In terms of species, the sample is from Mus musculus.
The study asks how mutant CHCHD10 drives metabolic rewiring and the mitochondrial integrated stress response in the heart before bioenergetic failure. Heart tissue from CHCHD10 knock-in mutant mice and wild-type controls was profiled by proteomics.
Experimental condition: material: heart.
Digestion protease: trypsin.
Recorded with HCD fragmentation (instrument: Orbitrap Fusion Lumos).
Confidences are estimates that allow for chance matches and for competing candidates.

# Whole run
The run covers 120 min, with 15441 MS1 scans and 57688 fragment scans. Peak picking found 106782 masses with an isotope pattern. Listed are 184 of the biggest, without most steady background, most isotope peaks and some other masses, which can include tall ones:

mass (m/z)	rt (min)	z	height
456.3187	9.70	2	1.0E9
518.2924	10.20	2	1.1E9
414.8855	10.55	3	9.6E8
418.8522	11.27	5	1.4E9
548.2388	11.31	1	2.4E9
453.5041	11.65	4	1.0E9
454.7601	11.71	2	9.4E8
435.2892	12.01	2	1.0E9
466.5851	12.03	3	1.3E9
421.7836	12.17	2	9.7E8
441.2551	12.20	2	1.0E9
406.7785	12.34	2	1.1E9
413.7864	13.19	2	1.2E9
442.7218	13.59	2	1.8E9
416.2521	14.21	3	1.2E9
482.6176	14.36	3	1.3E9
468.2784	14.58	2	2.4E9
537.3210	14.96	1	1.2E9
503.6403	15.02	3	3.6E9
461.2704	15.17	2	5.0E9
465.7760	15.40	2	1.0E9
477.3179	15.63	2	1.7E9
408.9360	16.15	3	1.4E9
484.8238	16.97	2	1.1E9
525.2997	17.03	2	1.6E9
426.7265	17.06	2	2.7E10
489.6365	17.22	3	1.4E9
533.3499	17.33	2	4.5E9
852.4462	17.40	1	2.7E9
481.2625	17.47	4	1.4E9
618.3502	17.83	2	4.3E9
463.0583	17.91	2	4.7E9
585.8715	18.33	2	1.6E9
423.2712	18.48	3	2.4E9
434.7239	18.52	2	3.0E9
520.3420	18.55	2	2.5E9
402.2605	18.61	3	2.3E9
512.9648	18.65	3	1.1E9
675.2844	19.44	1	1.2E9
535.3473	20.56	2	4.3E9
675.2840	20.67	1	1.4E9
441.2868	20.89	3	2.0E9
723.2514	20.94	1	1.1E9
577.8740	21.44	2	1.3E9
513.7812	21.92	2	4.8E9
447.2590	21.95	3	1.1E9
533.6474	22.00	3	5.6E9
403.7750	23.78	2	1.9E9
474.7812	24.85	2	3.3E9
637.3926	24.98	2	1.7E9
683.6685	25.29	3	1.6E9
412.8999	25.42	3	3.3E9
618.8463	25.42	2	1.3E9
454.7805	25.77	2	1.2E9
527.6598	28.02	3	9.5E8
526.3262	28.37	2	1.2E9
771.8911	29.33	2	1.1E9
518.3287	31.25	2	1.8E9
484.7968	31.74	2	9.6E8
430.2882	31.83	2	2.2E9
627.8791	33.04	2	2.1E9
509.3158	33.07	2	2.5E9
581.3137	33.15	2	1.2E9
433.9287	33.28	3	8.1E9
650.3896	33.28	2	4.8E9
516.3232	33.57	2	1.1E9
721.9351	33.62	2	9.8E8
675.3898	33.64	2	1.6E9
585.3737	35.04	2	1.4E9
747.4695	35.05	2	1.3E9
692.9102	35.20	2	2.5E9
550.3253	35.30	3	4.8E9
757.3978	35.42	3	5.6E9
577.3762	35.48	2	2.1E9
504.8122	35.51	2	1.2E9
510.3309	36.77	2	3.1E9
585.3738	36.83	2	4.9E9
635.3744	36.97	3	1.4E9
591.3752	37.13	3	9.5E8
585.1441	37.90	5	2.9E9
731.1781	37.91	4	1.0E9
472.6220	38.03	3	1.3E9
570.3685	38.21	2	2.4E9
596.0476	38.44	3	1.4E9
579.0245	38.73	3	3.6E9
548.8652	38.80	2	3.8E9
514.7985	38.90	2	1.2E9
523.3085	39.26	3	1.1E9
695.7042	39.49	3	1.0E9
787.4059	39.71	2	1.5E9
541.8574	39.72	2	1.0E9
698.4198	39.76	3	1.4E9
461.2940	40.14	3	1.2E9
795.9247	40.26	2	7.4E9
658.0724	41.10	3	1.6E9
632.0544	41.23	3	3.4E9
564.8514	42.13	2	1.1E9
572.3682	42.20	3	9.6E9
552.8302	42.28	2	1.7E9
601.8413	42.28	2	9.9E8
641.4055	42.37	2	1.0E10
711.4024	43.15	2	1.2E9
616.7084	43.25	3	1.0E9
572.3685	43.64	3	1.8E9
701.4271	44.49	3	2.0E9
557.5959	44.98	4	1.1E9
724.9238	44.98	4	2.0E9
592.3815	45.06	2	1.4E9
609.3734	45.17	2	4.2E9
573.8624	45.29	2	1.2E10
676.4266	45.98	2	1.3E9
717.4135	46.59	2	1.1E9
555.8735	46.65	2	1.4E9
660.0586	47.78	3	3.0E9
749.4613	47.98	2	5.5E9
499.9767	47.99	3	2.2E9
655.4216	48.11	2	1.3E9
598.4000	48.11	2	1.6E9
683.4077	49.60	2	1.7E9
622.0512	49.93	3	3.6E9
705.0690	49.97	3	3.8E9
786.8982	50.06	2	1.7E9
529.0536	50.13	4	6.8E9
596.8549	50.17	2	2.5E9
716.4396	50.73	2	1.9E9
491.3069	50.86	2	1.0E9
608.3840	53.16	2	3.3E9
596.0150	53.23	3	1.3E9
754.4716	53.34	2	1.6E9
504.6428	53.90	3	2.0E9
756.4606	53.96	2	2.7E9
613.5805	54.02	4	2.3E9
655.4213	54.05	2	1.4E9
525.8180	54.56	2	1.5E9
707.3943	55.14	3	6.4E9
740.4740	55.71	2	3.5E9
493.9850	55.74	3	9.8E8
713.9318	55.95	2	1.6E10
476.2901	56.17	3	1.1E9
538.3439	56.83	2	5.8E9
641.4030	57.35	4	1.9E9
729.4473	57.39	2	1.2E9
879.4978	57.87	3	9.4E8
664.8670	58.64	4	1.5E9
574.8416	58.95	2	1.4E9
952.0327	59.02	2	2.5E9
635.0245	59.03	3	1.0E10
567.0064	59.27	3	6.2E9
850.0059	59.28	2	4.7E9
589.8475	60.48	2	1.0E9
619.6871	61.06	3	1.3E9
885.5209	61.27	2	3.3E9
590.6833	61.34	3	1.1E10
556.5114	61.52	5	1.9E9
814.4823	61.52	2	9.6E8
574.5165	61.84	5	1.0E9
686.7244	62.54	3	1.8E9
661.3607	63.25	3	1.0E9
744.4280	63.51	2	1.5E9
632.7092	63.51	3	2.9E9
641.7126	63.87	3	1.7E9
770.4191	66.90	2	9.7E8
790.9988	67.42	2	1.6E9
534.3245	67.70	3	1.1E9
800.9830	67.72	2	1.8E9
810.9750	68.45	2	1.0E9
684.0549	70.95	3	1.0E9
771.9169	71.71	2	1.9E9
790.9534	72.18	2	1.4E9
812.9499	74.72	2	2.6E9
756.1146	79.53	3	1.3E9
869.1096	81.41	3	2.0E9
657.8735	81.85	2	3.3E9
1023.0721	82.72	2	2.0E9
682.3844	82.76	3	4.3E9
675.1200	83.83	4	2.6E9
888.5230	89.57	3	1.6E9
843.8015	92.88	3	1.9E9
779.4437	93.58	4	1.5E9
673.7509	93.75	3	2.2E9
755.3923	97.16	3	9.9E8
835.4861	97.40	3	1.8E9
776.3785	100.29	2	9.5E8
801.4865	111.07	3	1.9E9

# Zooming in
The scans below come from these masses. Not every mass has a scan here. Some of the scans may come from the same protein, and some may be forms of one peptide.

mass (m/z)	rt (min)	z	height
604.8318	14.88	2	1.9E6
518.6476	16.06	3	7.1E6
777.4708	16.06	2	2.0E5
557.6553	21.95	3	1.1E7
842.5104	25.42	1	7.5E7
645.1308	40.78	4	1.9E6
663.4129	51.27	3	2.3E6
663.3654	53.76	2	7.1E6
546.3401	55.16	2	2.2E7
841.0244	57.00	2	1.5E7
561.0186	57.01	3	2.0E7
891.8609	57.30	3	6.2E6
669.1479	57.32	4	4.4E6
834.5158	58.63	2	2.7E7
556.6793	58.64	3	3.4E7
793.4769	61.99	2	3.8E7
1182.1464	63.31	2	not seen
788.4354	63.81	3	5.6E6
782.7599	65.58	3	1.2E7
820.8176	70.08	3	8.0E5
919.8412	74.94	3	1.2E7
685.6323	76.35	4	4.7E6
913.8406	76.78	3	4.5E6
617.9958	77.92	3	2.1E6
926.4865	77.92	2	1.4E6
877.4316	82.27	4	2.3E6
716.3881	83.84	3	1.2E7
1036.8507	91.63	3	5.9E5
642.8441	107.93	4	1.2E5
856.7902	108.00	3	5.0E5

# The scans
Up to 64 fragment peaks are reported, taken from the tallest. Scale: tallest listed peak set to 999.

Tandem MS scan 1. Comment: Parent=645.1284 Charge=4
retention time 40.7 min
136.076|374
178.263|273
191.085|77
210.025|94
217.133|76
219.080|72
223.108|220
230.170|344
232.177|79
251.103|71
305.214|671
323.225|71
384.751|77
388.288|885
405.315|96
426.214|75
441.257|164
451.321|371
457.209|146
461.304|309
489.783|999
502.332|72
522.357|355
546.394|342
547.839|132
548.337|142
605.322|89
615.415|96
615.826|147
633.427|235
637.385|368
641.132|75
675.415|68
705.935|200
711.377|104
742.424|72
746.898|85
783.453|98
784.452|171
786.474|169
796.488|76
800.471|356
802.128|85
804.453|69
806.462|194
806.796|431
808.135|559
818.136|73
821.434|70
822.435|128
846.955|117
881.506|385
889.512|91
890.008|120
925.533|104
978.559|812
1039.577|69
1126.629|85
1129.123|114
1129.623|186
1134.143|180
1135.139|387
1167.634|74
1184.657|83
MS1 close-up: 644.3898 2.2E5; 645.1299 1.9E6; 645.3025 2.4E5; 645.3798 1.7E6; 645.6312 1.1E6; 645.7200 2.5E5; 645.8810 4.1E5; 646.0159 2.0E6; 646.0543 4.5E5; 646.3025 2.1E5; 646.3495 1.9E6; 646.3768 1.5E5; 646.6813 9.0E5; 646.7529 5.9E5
Hits: {"LK[TMTpro]SYENQK[TMTpro]PPFDAK[TMTpro]": "99%"}
Protein: NADPH--cytochrome P450 reductase (Por, P37040)
What each peak is:
451.32 y1
522.36 y2
637.39 y3
784.45 y4
881.51 y5
441.26 y5²⁺
978.56 y6
489.78 y6²⁺
705.94 y7²⁺
546.39 b2
633.43 b3
796.49 b4
925.53 b5
1039.58 b6
1167.63 b7
800.47 b8²⁺
615.42 b3-H2O
223.11 internal SY-CO
251.10 internal SY
457.21 internal PPFD
675.42 internal NQK[TMTpro]
804.45 internal ENQK[TMTpro]
136.08 Y immonium
305.21 whole tag

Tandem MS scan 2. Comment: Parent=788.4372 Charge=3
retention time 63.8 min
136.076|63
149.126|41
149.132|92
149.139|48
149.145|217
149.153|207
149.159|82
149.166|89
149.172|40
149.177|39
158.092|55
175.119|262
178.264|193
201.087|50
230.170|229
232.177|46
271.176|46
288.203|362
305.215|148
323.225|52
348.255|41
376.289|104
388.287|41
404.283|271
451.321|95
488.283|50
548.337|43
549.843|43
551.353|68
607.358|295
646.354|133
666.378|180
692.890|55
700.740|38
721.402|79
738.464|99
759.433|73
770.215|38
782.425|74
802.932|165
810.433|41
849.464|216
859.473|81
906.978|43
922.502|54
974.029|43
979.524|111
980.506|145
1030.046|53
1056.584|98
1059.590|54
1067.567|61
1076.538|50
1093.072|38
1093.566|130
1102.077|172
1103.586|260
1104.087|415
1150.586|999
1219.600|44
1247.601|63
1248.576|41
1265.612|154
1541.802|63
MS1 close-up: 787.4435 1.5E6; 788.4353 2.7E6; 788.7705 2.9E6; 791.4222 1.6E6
Hits: {"[TMTpro]-VFDK[TMTpro]DGNGYISAAELR": "99%"}
Protein: Calmodulin-1 (Calm1, P0DP26)
What each peak is:
175.12 y1
288.20 y2
488.28 y4
646.35 y6
759.43 y7
922.50 y8
979.52 y9
1093.57 y10
1150.59 y11
1265.61 y12
849.46 y13²⁺
906.98 y14²⁺
980.51 y15²⁺
404.28 b1
551.35 b2
666.38 b3
549.84 b4²⁺
607.36 b5²⁺
692.89 b7²⁺
721.40 b8²⁺
802.93 b9²⁺
859.47 b10²⁺
974.03 b13²⁺
158.09 y1-NH3
271.18 y2-NH3
1076.54 y10-NH3
1247.60 y12-H2O
1248.58 y12-NH3
376.29 a1
782.43 prec-H2O³⁺
201.09 internal AE
548.34 internal DK[TMTpro]
810.43 internal FDK[TMTpro]D
136.08 Y immonium
305.22 whole tag

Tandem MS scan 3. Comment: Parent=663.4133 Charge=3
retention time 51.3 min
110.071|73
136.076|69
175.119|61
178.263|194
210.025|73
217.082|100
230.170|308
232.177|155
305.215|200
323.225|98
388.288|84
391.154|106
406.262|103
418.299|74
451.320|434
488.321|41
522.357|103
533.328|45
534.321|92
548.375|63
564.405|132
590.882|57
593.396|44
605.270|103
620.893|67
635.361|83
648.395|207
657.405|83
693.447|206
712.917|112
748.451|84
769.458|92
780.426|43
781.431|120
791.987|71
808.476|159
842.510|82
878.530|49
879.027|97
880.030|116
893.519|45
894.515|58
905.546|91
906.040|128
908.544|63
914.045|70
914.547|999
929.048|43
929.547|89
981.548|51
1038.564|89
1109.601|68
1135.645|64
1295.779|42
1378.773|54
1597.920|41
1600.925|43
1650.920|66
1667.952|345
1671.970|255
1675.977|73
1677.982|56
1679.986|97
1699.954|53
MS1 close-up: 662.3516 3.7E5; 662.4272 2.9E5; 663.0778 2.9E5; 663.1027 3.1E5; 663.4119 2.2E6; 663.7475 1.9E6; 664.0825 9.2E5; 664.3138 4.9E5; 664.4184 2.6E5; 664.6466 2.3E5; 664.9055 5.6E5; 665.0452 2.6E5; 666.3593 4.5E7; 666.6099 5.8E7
Hits: {"[TMTpro]-TQTLK[TMTpro]DELK[TMTpro]": "99%"}
Protein: Prostaglandin-H2 D-isomerase (Ptgds, O09114)
What each peak is:
451.32 y1
564.41 y2
693.45 y3
808.48 y4
620.89 y5²⁺
791.99 y8²⁺
406.26 b1
534.32 b2
748.45 b4
590.88 b5²⁺
1295.78 b6
648.40 b6²⁺
712.92 b7²⁺
769.46 b8²⁺
657.41 prec-H2O³⁺
305.22 whole tag

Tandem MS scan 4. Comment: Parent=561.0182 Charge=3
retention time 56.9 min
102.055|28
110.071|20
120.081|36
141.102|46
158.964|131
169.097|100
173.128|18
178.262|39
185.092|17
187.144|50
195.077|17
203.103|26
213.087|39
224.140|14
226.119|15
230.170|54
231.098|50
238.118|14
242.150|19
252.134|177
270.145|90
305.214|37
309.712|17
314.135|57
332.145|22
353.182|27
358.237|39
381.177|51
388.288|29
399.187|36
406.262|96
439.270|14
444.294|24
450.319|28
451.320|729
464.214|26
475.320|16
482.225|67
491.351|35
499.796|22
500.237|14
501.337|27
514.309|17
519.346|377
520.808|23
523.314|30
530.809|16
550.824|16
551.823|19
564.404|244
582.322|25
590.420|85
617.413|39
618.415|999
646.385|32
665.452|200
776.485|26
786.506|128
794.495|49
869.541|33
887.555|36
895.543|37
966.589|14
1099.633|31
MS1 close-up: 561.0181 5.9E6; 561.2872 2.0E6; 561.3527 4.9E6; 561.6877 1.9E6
Hits: {"[TMTpro]-TLVPATETIK[TMTpro]": "99%"}
Protein: Prosaposin (Psap, Q61207)
What each peak is:
451.32 y1
564.40 y2
665.45 y3
794.50 y4
895.54 y5
966.59 y6
406.26 b1
519.35 b2
618.42 b3
786.51 b5
887.56 b6
776.49 y4-H2O
439.27 y5-H2O²⁺
523.31 y7-H2O²⁺
501.34 b2-H2O
869.54 b6-H2O
1099.63 b8-H2O
491.35 a2
590.42 a3
141.10 internal PA-CO
169.10 internal PA
203.10 internal TE-CO
213.09 internal TE-H2O
231.10 internal TE
252.13 internal PAT-H2O
270.15 internal PAT
314.14 internal TET-H2O
332.15 internal TET
399.19 internal PATE
500.24 internal PATET
102.06 E immonium
305.21 whole tag

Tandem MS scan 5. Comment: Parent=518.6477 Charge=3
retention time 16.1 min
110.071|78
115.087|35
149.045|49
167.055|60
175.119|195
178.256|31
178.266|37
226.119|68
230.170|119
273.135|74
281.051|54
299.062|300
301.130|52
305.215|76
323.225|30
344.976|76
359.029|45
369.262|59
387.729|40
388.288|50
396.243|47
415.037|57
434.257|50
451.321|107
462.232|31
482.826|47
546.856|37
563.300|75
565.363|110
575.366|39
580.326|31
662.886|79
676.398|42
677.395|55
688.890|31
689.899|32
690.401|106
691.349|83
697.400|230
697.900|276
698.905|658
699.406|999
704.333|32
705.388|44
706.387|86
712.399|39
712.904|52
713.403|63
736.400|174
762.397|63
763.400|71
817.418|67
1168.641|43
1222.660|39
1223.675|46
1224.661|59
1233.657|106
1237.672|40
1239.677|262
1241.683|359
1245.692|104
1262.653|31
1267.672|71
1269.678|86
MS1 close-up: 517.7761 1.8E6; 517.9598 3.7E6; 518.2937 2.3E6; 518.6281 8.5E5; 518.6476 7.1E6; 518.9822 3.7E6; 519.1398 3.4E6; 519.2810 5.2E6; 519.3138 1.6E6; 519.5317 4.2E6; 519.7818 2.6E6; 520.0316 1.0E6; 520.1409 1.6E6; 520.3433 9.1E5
Hits: {"[TMTpro]-K[TMTpro]LNQGTER": "90%"}
Protein: NADPH--cytochrome P450 reductase (Por, P37040)
What each peak is:
175.12 y1
462.23 y4
704.33 y6
817.42 y7
369.26 b1²⁺
482.83 b3²⁺
546.86 b4²⁺
575.37 b5²⁺
305.22 whole tag

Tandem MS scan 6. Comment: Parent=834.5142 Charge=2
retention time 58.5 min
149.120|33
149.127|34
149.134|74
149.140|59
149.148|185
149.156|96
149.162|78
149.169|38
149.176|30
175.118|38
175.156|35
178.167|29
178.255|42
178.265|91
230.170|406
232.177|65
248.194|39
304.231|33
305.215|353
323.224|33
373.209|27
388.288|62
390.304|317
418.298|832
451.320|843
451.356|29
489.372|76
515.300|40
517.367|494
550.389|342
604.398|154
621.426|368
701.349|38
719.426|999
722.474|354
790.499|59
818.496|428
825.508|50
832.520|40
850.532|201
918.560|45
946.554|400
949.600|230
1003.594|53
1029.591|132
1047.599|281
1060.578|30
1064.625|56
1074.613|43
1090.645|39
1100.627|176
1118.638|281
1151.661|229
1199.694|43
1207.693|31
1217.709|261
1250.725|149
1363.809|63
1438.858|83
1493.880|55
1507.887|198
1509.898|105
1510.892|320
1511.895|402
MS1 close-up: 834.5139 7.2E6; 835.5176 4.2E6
Hits: {"[TMTpro]-LVSDVQTAVK[TMTpro]": "99%"}
Protein: Prosaposin (Psap, Q61207)
What each peak is:
451.32 y1
550.39 y2
621.43 y3
722.47 y4
850.53 y5
949.60 y6
1064.63 y7
1151.66 y8
1250.73 y9
418.30 b1
517.37 b2
604.40 b3
719.43 b4
818.50 b5
946.55 b6
1047.60 b7
1118.64 b8
1217.71 b9
832.52 y5-H2O
1029.59 b7-H2O
1100.63 b8-H2O
1199.69 b9-H2O
390.30 a1
489.37 a2
790.50 a5
918.56 a6
1090.65 a8
825.51 prec-H2O²⁺
305.22 whole tag

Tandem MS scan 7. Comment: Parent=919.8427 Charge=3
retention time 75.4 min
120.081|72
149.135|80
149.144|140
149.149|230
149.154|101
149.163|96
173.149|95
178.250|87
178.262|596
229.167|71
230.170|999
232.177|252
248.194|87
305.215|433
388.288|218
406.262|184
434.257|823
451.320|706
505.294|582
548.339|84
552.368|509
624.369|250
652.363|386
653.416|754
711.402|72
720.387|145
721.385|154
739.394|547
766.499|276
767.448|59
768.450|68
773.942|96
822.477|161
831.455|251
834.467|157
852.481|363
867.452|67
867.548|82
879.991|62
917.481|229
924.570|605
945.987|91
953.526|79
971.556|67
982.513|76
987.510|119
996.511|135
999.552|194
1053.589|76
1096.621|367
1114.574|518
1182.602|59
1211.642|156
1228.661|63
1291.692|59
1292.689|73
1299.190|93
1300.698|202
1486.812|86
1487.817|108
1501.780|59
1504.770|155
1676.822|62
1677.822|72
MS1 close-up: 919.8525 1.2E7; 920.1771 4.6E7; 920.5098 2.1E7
Hits: {"[TMTpro]-EAFSLFDK[TMTpro]DGDGTITTK[TMTpro]": "99%"}
Protein: Calmodulin-1 (Calm1, P0DP26)
What each peak is:
451.32 y1
552.37 y2
653.42 y3
766.50 y4
867.55 y5
924.57 y6
1096.62 y8
1211.64 y9
822.48 y10²⁺
879.99 y11²⁺
953.53 y12²⁺
1053.59 y14²⁺
434.26 b1
505.29 b2
652.36 b3
739.39 b4
852.48 b5
999.55 b6
1114.57 b7
773.94 b8²⁺
831.46 b9²⁺
917.48 b11²⁺
945.99 b12²⁺
996.51 b13²⁺
721.39 b4-H2O
834.47 b5-H2O
987.51 b13-H2O²⁺
406.26 a1
624.37 a3
711.40 a4
971.56 a6
548.34 internal DK[TMTpro]
720.39 internal DK[TMTpro]DG
120.08 F immonium
305.22 whole tag

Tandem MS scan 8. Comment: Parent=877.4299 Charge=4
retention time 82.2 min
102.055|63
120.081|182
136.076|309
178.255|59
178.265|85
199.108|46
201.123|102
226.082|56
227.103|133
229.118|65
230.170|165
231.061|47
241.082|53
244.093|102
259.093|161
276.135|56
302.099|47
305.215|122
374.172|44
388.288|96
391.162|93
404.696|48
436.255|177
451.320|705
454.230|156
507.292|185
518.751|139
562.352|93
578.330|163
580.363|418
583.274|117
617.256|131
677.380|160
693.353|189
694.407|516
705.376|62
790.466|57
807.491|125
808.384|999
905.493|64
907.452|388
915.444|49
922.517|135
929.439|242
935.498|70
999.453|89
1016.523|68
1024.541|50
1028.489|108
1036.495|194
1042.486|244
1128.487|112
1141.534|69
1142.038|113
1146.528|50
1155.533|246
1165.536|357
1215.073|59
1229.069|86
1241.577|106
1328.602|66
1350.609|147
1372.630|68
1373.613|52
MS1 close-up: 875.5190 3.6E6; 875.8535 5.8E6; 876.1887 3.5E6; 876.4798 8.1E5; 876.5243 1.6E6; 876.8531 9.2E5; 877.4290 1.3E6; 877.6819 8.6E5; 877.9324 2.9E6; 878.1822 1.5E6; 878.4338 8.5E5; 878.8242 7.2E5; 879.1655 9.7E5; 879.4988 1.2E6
Hits: {"[TMTpro]-MAADDVEEYMIERPEPEFQDLNEK[TMTpro]": "99%"}
Protein: Programmed cell death protein 10 (Pdcd10, Q8VE70)
What each peak is:
451.32 y1
580.36 y2
694.41 y3
807.49 y4
922.52 y5
1024.54 y14²⁺
436.26 b1
507.29 b2
578.33 b3
693.35 b4
808.38 b5
907.45 b6
1036.50 b7
1165.54 b8
1328.60 b9
929.44 b13²⁺
1042.49 b15²⁺
1155.53 b17²⁺
1229.07 b18²⁺
1350.61 b20²⁺
562.35 y2-H2O
677.38 y3-NH3
790.47 y4-NH3
905.49 y5-NH3
1146.53 b17-H2O²⁺
199.11 internal PE-CO
201.12 internal VE-CO
227.10 internal PE
229.12 internal VE
231.06 internal DD
241.08 internal EE-H2O
244.09 internal QD
259.09 internal EE
276.14 internal FQ
302.10 internal ADD
374.17 internal MIE
391.16 internal FQD
617.26 internal PEFQD
102.06 E immonium
120.08 F immonium
136.08 Y immonium
305.22 whole tag

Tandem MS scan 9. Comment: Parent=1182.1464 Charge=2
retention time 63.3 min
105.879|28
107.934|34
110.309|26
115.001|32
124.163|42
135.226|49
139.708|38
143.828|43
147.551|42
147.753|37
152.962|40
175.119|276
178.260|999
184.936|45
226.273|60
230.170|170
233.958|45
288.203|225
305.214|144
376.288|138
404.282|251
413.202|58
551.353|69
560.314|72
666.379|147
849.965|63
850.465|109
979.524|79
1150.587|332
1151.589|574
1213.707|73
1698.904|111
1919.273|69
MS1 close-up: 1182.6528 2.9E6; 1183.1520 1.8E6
The same neutral mass as scan 2, at another charge and at about the same time. The peaks in common include that scan's b1, b2, b3, y1, y2, y9 and y11.
Hits: {"[TMTpro]-VFDK[TMTpro]DGNGYISAAELR": "90%"}
Protein: Calmodulin-1 (Calm1, P0DP26)
What each peak is:
175.12 y1
288.20 y2
979.52 y9
1150.59 y11
404.28 b1
551.35 b2
666.38 b3
1213.71 b5
850.47 b10-H2O²⁺
376.29 a1
305.21 whole tag

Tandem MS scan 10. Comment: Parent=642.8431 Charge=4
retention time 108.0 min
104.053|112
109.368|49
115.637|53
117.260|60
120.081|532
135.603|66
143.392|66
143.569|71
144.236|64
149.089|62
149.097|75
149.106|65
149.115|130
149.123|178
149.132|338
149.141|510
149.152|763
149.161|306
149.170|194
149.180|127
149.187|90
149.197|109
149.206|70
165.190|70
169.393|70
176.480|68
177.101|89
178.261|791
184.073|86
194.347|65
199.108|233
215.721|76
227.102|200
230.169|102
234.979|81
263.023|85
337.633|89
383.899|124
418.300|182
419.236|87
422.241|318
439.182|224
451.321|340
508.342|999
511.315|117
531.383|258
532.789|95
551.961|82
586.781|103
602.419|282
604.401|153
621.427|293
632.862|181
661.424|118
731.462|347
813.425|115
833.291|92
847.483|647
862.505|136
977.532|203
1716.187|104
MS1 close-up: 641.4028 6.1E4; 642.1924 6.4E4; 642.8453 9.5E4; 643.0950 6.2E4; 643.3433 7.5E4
Hits: {"[TMTpro]-LLAEMDSQFDSTTGFLGK[TMTpro]": "99%"}
Protein: BET1 homolog (Bet1, O35623)
What each peak is:
451.32 y1
508.34 y2
621.43 y3
418.30 b1
531.38 b2
602.42 b3
731.46 b4
862.51 b5
977.53 b6
604.40 y3-NH3
104.05 M immonium
120.08 F immonium

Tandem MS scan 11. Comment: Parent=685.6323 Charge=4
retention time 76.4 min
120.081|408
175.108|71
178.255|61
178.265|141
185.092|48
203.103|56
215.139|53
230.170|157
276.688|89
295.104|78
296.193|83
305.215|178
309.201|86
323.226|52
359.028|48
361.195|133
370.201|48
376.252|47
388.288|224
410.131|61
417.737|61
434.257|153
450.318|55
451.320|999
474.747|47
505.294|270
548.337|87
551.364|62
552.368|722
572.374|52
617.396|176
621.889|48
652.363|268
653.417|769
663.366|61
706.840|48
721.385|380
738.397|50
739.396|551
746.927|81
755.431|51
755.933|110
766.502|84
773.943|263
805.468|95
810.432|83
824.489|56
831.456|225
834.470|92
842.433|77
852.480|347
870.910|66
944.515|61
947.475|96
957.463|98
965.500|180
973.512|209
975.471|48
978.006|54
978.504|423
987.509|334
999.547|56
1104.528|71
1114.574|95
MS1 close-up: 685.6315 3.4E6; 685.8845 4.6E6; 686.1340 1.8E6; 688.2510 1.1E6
Relative to scan 7, this peptide measures about 18.01 Da lighter. Recurring here: scan 7's b6, b7, b8²⁺, b9²⁺, y1, y2, y3 and y4. Moved by the same mass, divided by the ion's charge: scan 7's b13²⁺ to 987.51, y12²⁺ to 944.52.
Hits: {"[TMTpro]-EAFSLFDK[TMTpro]DGD[Dehydrated]GTITTK[TMTpro]": "50%", "[TMTpro]-EAFSLFDK[TMTpro]DGDGT[Dehydrated]ITTK[TMTpro]": "30%", "other": "20%"}
Positional isomers that this scan does not fully resolve.
Protein: Calmodulin-1 (Calm1, P0DP26)
What each peak is under the best match:
451.32 y1
552.37 y2
276.69 y2²⁺
653.42 y3
766.50 y4
944.52 y12²⁺
434.26 b1
505.29 b2
652.36 b3
739.40 b4
852.48 b5
999.55 b6
1114.57 b7
773.94 b8²⁺
831.46 b9²⁺
987.51 b13²⁺
721.39 b4-H2O
834.47 b5-H2O
978.50 b13-H2O²⁺
824.49 a5
175.11 internal TT-CO
185.09 internal TT-H2O
203.10 internal TT
215.14 internal TI
548.34 internal DK[TMTpro]
663.37 internal DK[TMTpro]D
810.43 internal FDK[TMTpro]D
120.08 F immonium
305.22 whole tag

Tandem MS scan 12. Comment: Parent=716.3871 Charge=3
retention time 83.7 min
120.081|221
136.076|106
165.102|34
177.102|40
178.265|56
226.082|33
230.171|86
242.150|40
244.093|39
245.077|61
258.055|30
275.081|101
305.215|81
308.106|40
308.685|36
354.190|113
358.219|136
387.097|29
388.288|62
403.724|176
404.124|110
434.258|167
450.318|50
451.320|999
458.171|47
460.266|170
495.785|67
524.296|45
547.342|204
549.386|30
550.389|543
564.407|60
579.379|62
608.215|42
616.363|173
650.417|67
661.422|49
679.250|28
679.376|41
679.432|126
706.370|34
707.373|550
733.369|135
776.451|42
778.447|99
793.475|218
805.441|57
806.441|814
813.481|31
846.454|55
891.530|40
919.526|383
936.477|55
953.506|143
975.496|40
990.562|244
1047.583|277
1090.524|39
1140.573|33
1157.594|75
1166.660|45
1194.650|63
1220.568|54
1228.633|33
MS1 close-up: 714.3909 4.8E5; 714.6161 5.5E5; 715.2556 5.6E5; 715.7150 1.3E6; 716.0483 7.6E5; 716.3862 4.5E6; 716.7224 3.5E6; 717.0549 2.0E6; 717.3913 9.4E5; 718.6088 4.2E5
Hits: {"[TMTpro]-EIC[Carbamidomethyl]VLAGFC[Carbamidomethyl]NEVK[TMTpro]": "99%"}
Protein: Prosaposin (Psap, Q61207)
What each peak is:
451.32 y1
550.39 y2
679.43 y3
793.48 y4
953.51 y5
1157.59 y7
1228.63 y8
434.26 b1
547.34 b2
707.37 b3
806.44 b4
919.53 b5
990.56 b6
1047.58 b7
1194.65 b8
661.42 y3-H2O
776.45 y4-NH3
936.48 y5-NH3
1140.57 y7-NH3
679.38 a3
778.45 a4
891.53 a5
1166.66 a8
226.08 internal NE-H2O
242.15 internal LAG
244.09 internal NE
275.08 internal C[Carbamidomethyl]N
308.11 internal FC[Carbamidomethyl]
404.12 internal C[Carbamidomethyl]NE
120.08 F immonium
305.22 whole tag

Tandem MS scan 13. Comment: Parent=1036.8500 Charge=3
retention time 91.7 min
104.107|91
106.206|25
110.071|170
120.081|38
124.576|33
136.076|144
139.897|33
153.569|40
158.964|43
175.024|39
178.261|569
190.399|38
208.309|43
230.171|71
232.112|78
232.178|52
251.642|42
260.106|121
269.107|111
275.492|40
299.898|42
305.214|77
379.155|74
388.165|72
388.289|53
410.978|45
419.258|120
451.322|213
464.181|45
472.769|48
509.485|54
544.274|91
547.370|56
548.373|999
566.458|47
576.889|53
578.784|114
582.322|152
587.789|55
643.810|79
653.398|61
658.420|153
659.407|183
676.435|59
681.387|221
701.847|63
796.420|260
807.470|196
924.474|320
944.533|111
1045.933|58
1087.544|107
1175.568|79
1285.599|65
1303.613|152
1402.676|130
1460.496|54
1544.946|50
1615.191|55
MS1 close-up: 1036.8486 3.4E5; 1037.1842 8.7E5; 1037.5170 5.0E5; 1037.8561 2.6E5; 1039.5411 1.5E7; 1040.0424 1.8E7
Hits: {"[TMTpro]-NYVDQYSEVC[Carbamidomethyl]VQMLMHMQPK[TMTpro]": "99%"}
Protein: a variant or close relative of Prosaposin (Psap, Q61207)
What each peak is:
451.32 y1
548.37 y2
676.44 y3
807.47 y4
944.53 y5
472.77 y5²⁺
419.26 b1
582.32 b2
681.39 b3
796.42 b4
924.47 b5
1087.54 b6
1303.61 b8
1402.68 b9
658.42 y3-H2O
659.41 y3-NH3
1285.60 b8-H2O
653.40 a3
232.11 internal VC[Carbamidomethyl]-CO
260.11 internal VC[Carbamidomethyl]
269.11 internal MH
388.17 internal C[Carbamidomethyl]VQ
110.07 H immonium
136.08 Y immonium
305.21 whole tag

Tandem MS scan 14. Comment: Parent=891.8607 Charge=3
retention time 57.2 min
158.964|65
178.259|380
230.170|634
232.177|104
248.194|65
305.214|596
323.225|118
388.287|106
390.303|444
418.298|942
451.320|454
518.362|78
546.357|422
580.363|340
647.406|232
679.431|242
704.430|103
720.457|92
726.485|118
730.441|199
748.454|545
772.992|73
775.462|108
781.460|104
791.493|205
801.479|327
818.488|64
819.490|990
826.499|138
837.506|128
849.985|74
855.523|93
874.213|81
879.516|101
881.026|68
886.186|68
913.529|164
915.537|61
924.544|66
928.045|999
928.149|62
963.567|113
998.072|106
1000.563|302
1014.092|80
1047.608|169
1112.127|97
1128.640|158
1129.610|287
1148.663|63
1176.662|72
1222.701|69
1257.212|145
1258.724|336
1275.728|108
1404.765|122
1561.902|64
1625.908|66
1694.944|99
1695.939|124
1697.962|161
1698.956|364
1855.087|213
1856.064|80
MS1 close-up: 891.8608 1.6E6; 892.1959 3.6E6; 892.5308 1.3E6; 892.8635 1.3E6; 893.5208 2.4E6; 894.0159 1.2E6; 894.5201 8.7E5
Hits: {"[TMTpro]-IQTTAPPVK[TMTpro]ESSFVEK[TMTpro]": "99%"}
Protein: NADPH--cytochrome P450 reductase (Por, P37040)
What each peak is:
451.32 y1
580.36 y2
679.43 y3
826.50 y4
913.53 y5
1000.56 y6
1129.61 y7
1561.90 y8
781.46 y8²⁺
879.52 y10²⁺
1855.09 y11
928.05 y11²⁺
963.57 y12²⁺
1014.09 y13²⁺
1128.64 y15²⁺
418.30 b1
546.36 b2
647.41 b3
748.45 b4
819.49 b5
772.99 b9²⁺
837.51 b10²⁺
881.03 b11²⁺
924.54 b12²⁺
998.07 b13²⁺
1047.61 b14²⁺
1112.13 b15²⁺
730.44 b4-H2O
801.48 b5-H2O
915.54 b12-H2O²⁺
390.30 a1
518.36 a2
720.46 a4
791.49 a5
886.19 prec-NH3³⁺
726.49 internal PPVK[TMTpro]
855.52 internal PPVK[TMTpro]E
305.21 whole tag

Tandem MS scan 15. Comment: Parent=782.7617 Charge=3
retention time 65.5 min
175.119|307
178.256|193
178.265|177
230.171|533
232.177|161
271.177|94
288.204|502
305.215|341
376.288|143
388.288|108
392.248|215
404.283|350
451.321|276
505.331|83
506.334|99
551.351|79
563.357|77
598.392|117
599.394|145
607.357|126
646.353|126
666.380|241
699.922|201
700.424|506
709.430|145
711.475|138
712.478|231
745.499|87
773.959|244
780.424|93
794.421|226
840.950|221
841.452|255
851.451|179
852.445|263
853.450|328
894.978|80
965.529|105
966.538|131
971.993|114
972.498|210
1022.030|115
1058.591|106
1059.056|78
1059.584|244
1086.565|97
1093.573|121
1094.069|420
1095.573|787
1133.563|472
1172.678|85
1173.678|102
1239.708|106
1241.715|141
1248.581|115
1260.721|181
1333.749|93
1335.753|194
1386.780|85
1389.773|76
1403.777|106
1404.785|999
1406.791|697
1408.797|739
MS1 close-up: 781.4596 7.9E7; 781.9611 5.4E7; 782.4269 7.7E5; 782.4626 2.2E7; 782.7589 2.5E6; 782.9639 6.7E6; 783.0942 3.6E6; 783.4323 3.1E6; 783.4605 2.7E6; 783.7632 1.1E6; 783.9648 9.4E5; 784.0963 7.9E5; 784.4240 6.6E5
Against scan 9, this peptide measures about 17.01 Da lighter. Shared peaks include scan 9's b1, b2, b3, y1 and y2. Shifted by that mass: that scan's y11 to 1133.56.
Hits: {"[TMTpro]-VFDK[TMTpro]DGN[Ammonia-loss]GYISAAELR": "65%", "other": "35%"}
Protein: Calmodulin-1 (Calm1, P0DP26), if the peptide is right
What each peak is:
175.12 y1
288.20 y2
646.35 y6
1133.56 y11
1248.58 y12
840.95 y13²⁺
971.99 y15²⁺
404.28 b1
551.35 b2
666.38 b3
607.36 b5²⁺
794.42 b9²⁺
271.18 y2-NH3
376.29 a1
305.22 whole tag
841.45 y13²⁺ isotope
972.50 y15²⁺ isotope

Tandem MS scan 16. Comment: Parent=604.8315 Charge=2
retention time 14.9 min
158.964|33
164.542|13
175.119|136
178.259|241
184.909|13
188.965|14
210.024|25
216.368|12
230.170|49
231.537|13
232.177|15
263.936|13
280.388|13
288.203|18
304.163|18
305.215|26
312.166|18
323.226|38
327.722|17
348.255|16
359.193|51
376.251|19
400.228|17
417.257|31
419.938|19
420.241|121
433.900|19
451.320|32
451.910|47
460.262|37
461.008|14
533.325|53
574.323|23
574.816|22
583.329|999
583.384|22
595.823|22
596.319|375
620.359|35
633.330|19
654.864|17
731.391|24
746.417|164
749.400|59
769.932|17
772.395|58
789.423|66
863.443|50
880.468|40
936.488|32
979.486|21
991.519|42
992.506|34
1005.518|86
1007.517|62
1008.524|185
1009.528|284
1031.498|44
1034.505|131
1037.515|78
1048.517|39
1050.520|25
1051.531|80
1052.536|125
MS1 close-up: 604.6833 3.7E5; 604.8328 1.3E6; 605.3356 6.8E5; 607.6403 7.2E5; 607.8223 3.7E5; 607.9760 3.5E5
Hits: {"[TMTpro]-DLSEERR": "35%", "other": "65%"}
Protein: Isoform 5 of Dystonin (Dst, Q91ZU6-5), if the peptide is right
What each peak is:
175.12 y1
460.26 y3
789.42 y6
420.24 b1
533.33 b2
620.36 b3
749.40 b4
772.40 y6-NH3
731.39 b4-H2O
595.82 prec-H2O²⁺
596.32 prec-NH3²⁺
305.22 whole tag

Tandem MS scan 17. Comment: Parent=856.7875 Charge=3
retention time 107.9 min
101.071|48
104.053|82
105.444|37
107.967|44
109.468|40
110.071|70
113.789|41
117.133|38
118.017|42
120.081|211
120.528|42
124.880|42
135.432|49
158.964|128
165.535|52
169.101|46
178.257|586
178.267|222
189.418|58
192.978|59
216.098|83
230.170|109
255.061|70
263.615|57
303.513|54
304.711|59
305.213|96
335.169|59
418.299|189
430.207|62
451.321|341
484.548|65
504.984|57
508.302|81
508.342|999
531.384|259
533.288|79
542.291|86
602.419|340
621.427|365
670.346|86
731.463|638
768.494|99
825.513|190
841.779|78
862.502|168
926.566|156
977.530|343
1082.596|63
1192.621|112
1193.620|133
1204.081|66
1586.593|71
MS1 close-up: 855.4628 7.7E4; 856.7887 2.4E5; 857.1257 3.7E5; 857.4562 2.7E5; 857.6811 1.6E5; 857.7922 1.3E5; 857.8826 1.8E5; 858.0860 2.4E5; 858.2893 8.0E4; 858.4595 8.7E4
Same neutral mass as scan 10, in a different charge state and at about the same time. Shared peaks include that scan's b2, b3, b4, b5, b6, y1, y2 and y3.
Hits: {"[TMTpro]-LLAEMDSQFDSTTGFLGK[TMTpro]": "99%"}
Protein: BET1 homolog (Bet1, O35623)
What each peak is:
451.32 y1
508.34 y2
621.43 y3
768.49 y4
825.51 y5
926.57 y6
418.30 b1
531.38 b2
602.42 b3
731.46 b4
862.50 b5
977.53 b6
1192.62 b8
216.10 internal SQ
101.07 Q immonium
104.05 M immonium
120.08 F immonium
305.21 whole tag
1193.62 b8 isotope

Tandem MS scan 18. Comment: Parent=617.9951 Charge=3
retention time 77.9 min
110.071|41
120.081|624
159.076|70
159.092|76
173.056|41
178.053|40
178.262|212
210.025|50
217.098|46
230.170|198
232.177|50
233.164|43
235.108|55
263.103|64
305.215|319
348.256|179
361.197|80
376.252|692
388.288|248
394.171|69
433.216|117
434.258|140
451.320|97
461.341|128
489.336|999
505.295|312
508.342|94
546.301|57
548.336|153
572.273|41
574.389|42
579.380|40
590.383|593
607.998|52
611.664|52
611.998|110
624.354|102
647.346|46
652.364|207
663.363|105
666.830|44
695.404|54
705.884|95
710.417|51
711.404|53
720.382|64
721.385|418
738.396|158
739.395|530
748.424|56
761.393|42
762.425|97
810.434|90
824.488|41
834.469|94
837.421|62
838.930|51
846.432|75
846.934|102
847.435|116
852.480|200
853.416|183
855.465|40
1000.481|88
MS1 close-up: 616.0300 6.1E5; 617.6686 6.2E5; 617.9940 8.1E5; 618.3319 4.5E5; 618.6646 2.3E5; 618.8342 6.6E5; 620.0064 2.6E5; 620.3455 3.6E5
Against scan 7, this peptide measures about 905.54 Da lighter. The peaks in common include scan 7's b1, b2, b3, b4 and b5.
Hits: {"[TMTpro]-EAFSLFDK[TMTpro]DGD": "99%"}
Protein: Calmodulin-1 (Calm1, P0DP26) (or a close relative)
What each peak is:
738.40 y4
853.42 y5
434.26 b1
505.30 b2
652.36 b3
739.40 b4
852.48 b5
173.06 y2-H2O
720.38 y4-H2O
721.39 b4-H2O
834.47 b5-H2O
711.40 a4
824.49 a5
663.36 internal DK[TMTpro]D
695.40 internal FDK[TMTpro]
810.43 internal FDK[TMTpro]D
120.08 F immonium
305.22 whole tag

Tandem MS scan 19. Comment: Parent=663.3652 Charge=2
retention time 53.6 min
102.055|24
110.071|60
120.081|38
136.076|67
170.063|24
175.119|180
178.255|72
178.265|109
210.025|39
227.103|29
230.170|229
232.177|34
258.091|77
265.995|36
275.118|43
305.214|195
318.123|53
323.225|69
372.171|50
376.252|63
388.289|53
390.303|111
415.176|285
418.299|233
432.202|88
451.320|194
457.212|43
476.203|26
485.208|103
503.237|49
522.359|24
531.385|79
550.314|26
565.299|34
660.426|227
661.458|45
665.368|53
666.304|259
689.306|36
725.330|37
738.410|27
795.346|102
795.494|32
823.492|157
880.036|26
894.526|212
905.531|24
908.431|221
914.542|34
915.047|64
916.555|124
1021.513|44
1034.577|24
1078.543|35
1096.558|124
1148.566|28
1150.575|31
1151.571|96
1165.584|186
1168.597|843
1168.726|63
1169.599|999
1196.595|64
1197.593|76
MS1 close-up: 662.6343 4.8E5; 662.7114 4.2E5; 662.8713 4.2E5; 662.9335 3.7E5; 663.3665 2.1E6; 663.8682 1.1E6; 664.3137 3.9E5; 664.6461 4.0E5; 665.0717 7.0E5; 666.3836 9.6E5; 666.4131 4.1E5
Hits: {"[TMTpro]-ILEYAPC[Carbamidomethyl]R": "99%"}
Protein: Integrin alpha-5 (Itga5, P11688)
What each peak is:
175.12 y1
432.20 y3
503.24 y4
666.30 y5
795.35 y6
908.43 y7
418.30 b1
531.39 b2
660.43 b3
823.49 b4
894.53 b5
318.12 y2-NH3
415.18 y3-NH3
390.30 a1
795.49 a4
102.06 E immonium
136.08 Y immonium
305.21 whole tag

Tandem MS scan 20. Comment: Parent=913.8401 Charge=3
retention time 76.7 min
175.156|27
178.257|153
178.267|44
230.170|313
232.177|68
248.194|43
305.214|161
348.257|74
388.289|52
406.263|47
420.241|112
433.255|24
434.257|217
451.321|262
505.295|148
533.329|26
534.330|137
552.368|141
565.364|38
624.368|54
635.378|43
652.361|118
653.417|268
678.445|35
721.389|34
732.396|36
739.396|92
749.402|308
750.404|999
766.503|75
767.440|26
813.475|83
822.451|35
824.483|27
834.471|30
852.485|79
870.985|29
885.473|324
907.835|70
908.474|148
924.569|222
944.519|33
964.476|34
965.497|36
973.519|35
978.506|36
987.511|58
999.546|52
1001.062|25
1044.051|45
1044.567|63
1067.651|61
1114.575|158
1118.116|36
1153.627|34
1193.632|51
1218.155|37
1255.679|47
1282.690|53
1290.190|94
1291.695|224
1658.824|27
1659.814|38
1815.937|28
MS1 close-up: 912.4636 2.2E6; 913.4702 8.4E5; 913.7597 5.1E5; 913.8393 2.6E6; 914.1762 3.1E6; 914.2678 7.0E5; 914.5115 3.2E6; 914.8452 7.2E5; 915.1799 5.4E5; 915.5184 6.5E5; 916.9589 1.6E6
Against scan 7, this peptide measures about 18.01 Da lighter. Shared peaks include scan 7's b5, b6, b7, y1, y2, y3, y4 and y6. Shifted by that mass, divided by the ion's charge: scan 7's b9²⁺ to 822.45, b11²⁺ to 908.47, b13²⁺ to 987.51, y9 to 1193.63, y10²⁺ to 813.48.
Hits: {"[TMTpro]-EAFSLFDK[TMTpro]D[Dehydrated]GDGTITTK[TMTpro]": "80%", "[TMTpro]-EAFSLFDK[TMTpro]DGD[Dehydrated]GTITTK[TMTpro]": "10%"}
Positional isomers that this scan does not fully resolve.
Protein: Calmodulin-1 (Calm1, P0DP26)
What each peak is under the best match:
451.32 y1
552.37 y2
653.42 y3
766.50 y4
924.57 y6
1193.63 y9
813.48 y10²⁺
870.99 y11²⁺
944.52 y12²⁺
1001.06 y13²⁺
1118.12 y15²⁺
1153.63 y16²⁺
434.26 b1
505.30 b2
652.36 b3
739.40 b4
852.49 b5
999.55 b6
1114.58 b7
822.45 b9²⁺
1815.94 b11
908.47 b11²⁺
987.51 b13²⁺
1044.05 b14²⁺
721.39 b4-H2O
834.47 b5-H2O
978.51 b13-H2O²⁺
406.26 a1
624.37 a3
824.48 a5
907.84 prec-H2O³⁺
305.21 whole tag

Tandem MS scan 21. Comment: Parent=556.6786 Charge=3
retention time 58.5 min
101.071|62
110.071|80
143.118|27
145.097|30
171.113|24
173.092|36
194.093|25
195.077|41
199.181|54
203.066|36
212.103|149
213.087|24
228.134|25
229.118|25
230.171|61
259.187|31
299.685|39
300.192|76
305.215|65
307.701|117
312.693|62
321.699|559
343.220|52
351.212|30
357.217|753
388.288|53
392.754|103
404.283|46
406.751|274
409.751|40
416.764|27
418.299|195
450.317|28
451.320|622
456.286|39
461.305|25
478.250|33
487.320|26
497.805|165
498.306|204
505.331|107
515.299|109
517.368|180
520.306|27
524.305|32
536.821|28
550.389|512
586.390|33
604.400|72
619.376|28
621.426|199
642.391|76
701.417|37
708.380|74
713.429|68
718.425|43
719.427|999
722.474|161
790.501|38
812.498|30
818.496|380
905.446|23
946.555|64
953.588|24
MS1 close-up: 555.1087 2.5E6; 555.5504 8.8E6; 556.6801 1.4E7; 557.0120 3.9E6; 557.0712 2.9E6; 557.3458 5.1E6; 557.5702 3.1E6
Same neutral mass as scan 6, at another charge and at about the same time. Shared peaks include scan 6's b3, b4, b5, b6, y1, y2, y3 and y4.
Hits: {"[TMTpro]-LVSDVQTAVK[TMTpro]": "99%"}
Protein: Prosaposin (Psap, Q61207)
What each peak is:
451.32 y1
550.39 y2
621.43 y3
722.47 y4
418.30 b1
517.37 b2
604.40 b3
719.43 b4
818.50 b5
946.56 b6
416.76 y5-H2O²⁺
524.31 y7-NH3²⁺
586.39 b3-H2O
701.42 b4-H2O
790.50 a5
143.12 internal AV-CO
145.10 internal TA-CO
171.11 internal AV
173.09 internal TA
203.07 internal SD
228.13 internal VQ
101.07 Q immonium
305.22 whole tag

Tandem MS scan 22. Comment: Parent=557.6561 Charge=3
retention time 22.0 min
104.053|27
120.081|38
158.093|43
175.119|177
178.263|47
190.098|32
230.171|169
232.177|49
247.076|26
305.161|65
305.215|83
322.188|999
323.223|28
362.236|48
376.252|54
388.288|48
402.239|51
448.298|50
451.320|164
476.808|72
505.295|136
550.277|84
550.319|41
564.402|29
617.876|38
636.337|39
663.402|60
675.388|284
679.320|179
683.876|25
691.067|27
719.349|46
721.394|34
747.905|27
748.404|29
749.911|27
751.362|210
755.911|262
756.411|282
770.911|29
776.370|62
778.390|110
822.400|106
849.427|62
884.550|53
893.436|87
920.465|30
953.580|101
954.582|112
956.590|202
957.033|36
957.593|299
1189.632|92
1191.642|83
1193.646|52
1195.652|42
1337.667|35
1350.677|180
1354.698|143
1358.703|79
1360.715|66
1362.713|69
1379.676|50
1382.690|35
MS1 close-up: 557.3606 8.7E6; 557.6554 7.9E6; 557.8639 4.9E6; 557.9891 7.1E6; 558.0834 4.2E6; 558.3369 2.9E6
Hits: {"[TMTpro]-GTK[TMTpro]GPGQDFR": "99%"}
Protein: Prostaglandin-H2 D-isomerase (Ptgds, O09114)
What each peak is:
175.12 y1
322.19 y2
719.35 y6
776.37 y7
362.24 b1
448.30 b3²⁺
476.81 b4²⁺
617.88 b7²⁺
675.39 b8²⁺
158.09 y1-NH3
305.16 y2-NH3
1191.64 y8-NH3
120.08 F immonium
305.22 whole tag

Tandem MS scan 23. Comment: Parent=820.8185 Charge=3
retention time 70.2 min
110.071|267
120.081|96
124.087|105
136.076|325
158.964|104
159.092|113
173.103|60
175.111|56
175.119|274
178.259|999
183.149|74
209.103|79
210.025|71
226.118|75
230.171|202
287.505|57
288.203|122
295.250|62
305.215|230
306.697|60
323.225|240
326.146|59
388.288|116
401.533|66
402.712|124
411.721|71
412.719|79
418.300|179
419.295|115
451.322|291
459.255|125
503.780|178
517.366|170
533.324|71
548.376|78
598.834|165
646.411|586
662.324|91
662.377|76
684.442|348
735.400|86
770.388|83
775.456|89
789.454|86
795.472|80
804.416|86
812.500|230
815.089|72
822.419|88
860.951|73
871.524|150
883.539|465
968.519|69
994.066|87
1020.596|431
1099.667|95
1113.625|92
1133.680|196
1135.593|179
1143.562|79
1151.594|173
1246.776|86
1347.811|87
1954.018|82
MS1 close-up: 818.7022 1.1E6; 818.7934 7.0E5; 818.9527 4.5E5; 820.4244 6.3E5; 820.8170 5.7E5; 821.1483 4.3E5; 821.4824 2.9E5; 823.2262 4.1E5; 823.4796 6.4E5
Hits: {"[TMTpro]-LVEPQNQTLLHAQPIVSIR": "99%"}
Protein: Amyloid beta precursor protein binding family B member 1 (Apbb1, Q9QXJ1)
What each peak is:
175.12 y1
288.20 y2
684.44 y6
812.50 y7
883.54 y8
1020.60 y9
1133.68 y10
1246.78 y11
1347.81 y12
418.30 b1
517.37 b2
646.41 b3
871.52 b5
1113.63 b7
789.45 b11²⁺
994.07 b15²⁺
209.10 internal HA
226.12 internal PQ
110.07 H immonium
305.22 whole tag

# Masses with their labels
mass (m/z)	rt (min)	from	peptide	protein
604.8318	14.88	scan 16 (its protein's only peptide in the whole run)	[TMTpro]-DLSEERR (only a guess)	Dst, if the peptide is right (rests on one peptide)
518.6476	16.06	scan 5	[TMTpro]-K[TMTpro]LNQGTER	Por
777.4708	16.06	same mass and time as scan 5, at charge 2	[TMTpro]-K[TMTpro]LNQGTER	Por
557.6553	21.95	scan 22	[TMTpro]-GTK[TMTpro]GPGQDFR	Ptgds
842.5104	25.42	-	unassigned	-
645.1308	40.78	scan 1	LK[TMTpro]SYENQK[TMTpro]PPFDAK[TMTpro]	Por
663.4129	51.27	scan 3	[TMTpro]-TQTLK[TMTpro]DELK[TMTpro]	Ptgds
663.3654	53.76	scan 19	[TMTpro]-ILEYAPC[Carbamidomethyl]R	Itga5
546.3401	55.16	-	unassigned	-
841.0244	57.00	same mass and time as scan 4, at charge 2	[TMTpro]-TLVPATETIK[TMTpro]	Psap
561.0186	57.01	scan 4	[TMTpro]-TLVPATETIK[TMTpro]	Psap
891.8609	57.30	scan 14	[TMTpro]-IQTTAPPVK[TMTpro]ESSFVEK[TMTpro]	Por
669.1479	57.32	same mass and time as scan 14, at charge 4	[TMTpro]-IQTTAPPVK[TMTpro]ESSFVEK[TMTpro]	Por
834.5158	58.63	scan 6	[TMTpro]-LVSDVQTAVK[TMTpro]	Psap
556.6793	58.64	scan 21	[TMTpro]-LVSDVQTAVK[TMTpro]	Psap
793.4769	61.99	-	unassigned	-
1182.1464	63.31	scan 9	[TMTpro]-VFDK[TMTpro]DGNGYISAAELR	Calm1
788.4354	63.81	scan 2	[TMTpro]-VFDK[TMTpro]DGNGYISAAELR	Calm1
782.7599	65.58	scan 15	[TMTpro]-VFDK[TMTpro]DGN[Ammonia-loss]GYISAAELR (uncertain)	Calm1, if the peptide is right
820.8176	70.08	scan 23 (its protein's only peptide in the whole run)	[TMTpro]-LVEPQNQTLLHAQPIVSIR	Apbb1 (rests on one peptide)
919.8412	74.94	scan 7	[TMTpro]-EAFSLFDK[TMTpro]DGDGTITTK[TMTpro]	Calm1
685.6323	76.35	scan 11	[TMTpro]-EAFSLFDK[TMTpro]DGD[Dehydrated]GTITTK[TMTpro] (site uncertain)	Calm1
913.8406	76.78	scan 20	[TMTpro]-EAFSLFDK[TMTpro]D[Dehydrated]GDGTITTK[TMTpro] (site uncertain)	Calm1
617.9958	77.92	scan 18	[TMTpro]-EAFSLFDK[TMTpro]DGD	Calm1 (or a close relative)
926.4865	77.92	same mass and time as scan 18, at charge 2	[TMTpro]-EAFSLFDK[TMTpro]DGD	Calm1 (or a close relative)
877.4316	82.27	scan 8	[TMTpro]-MAADDVEEYMIERPEPEFQDLNEK[TMTpro]	Pdcd10
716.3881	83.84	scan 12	[TMTpro]-EIC[Carbamidomethyl]VLAGFC[Carbamidomethyl]NEVK[TMTpro]	Psap
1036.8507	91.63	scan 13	[TMTpro]-NYVDQYSEVC[Carbamidomethyl]VQMLMHMQPK[TMTpro]	a variant or close relative of Psap
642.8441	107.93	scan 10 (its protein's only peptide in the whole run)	[TMTpro]-LLAEMDSQFDSTTGFLGK[TMTpro]	Bet1 (rests on one peptide)
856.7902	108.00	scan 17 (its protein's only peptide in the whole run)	[TMTpro]-LLAEMDSQFDSTTGFLGK[TMTpro]	Bet1 (rests on one peptide)

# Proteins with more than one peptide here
- Scans 1, 5 and 14: 3 peptides of NADPH--cytochrome P450 reductase (Por, P37040). These scans cover residues 57-72, 266-279 and 291-298 of its 678 residues.
- Scans 2, 7, 9, 11, 18 and 20: 3 peptides of Calmodulin-1 (Calm1, P0DP26). These scans cover residues 15-31 and 92-107 of its 149 residues. 1 of the peptides could also come from a close relative. Scan 15 may belong here too.
- Scans 3 and 22: 2 peptides of Prostaglandin-H2 D-isomerase (Ptgds, O09114). These scans cover residues 135-144 and 152-160 of its 189 residues.
- Scans 4, 6, 12, 13 and 21: 4 peptides of Prosaposin (Psap, Q61207) or of its close relatives.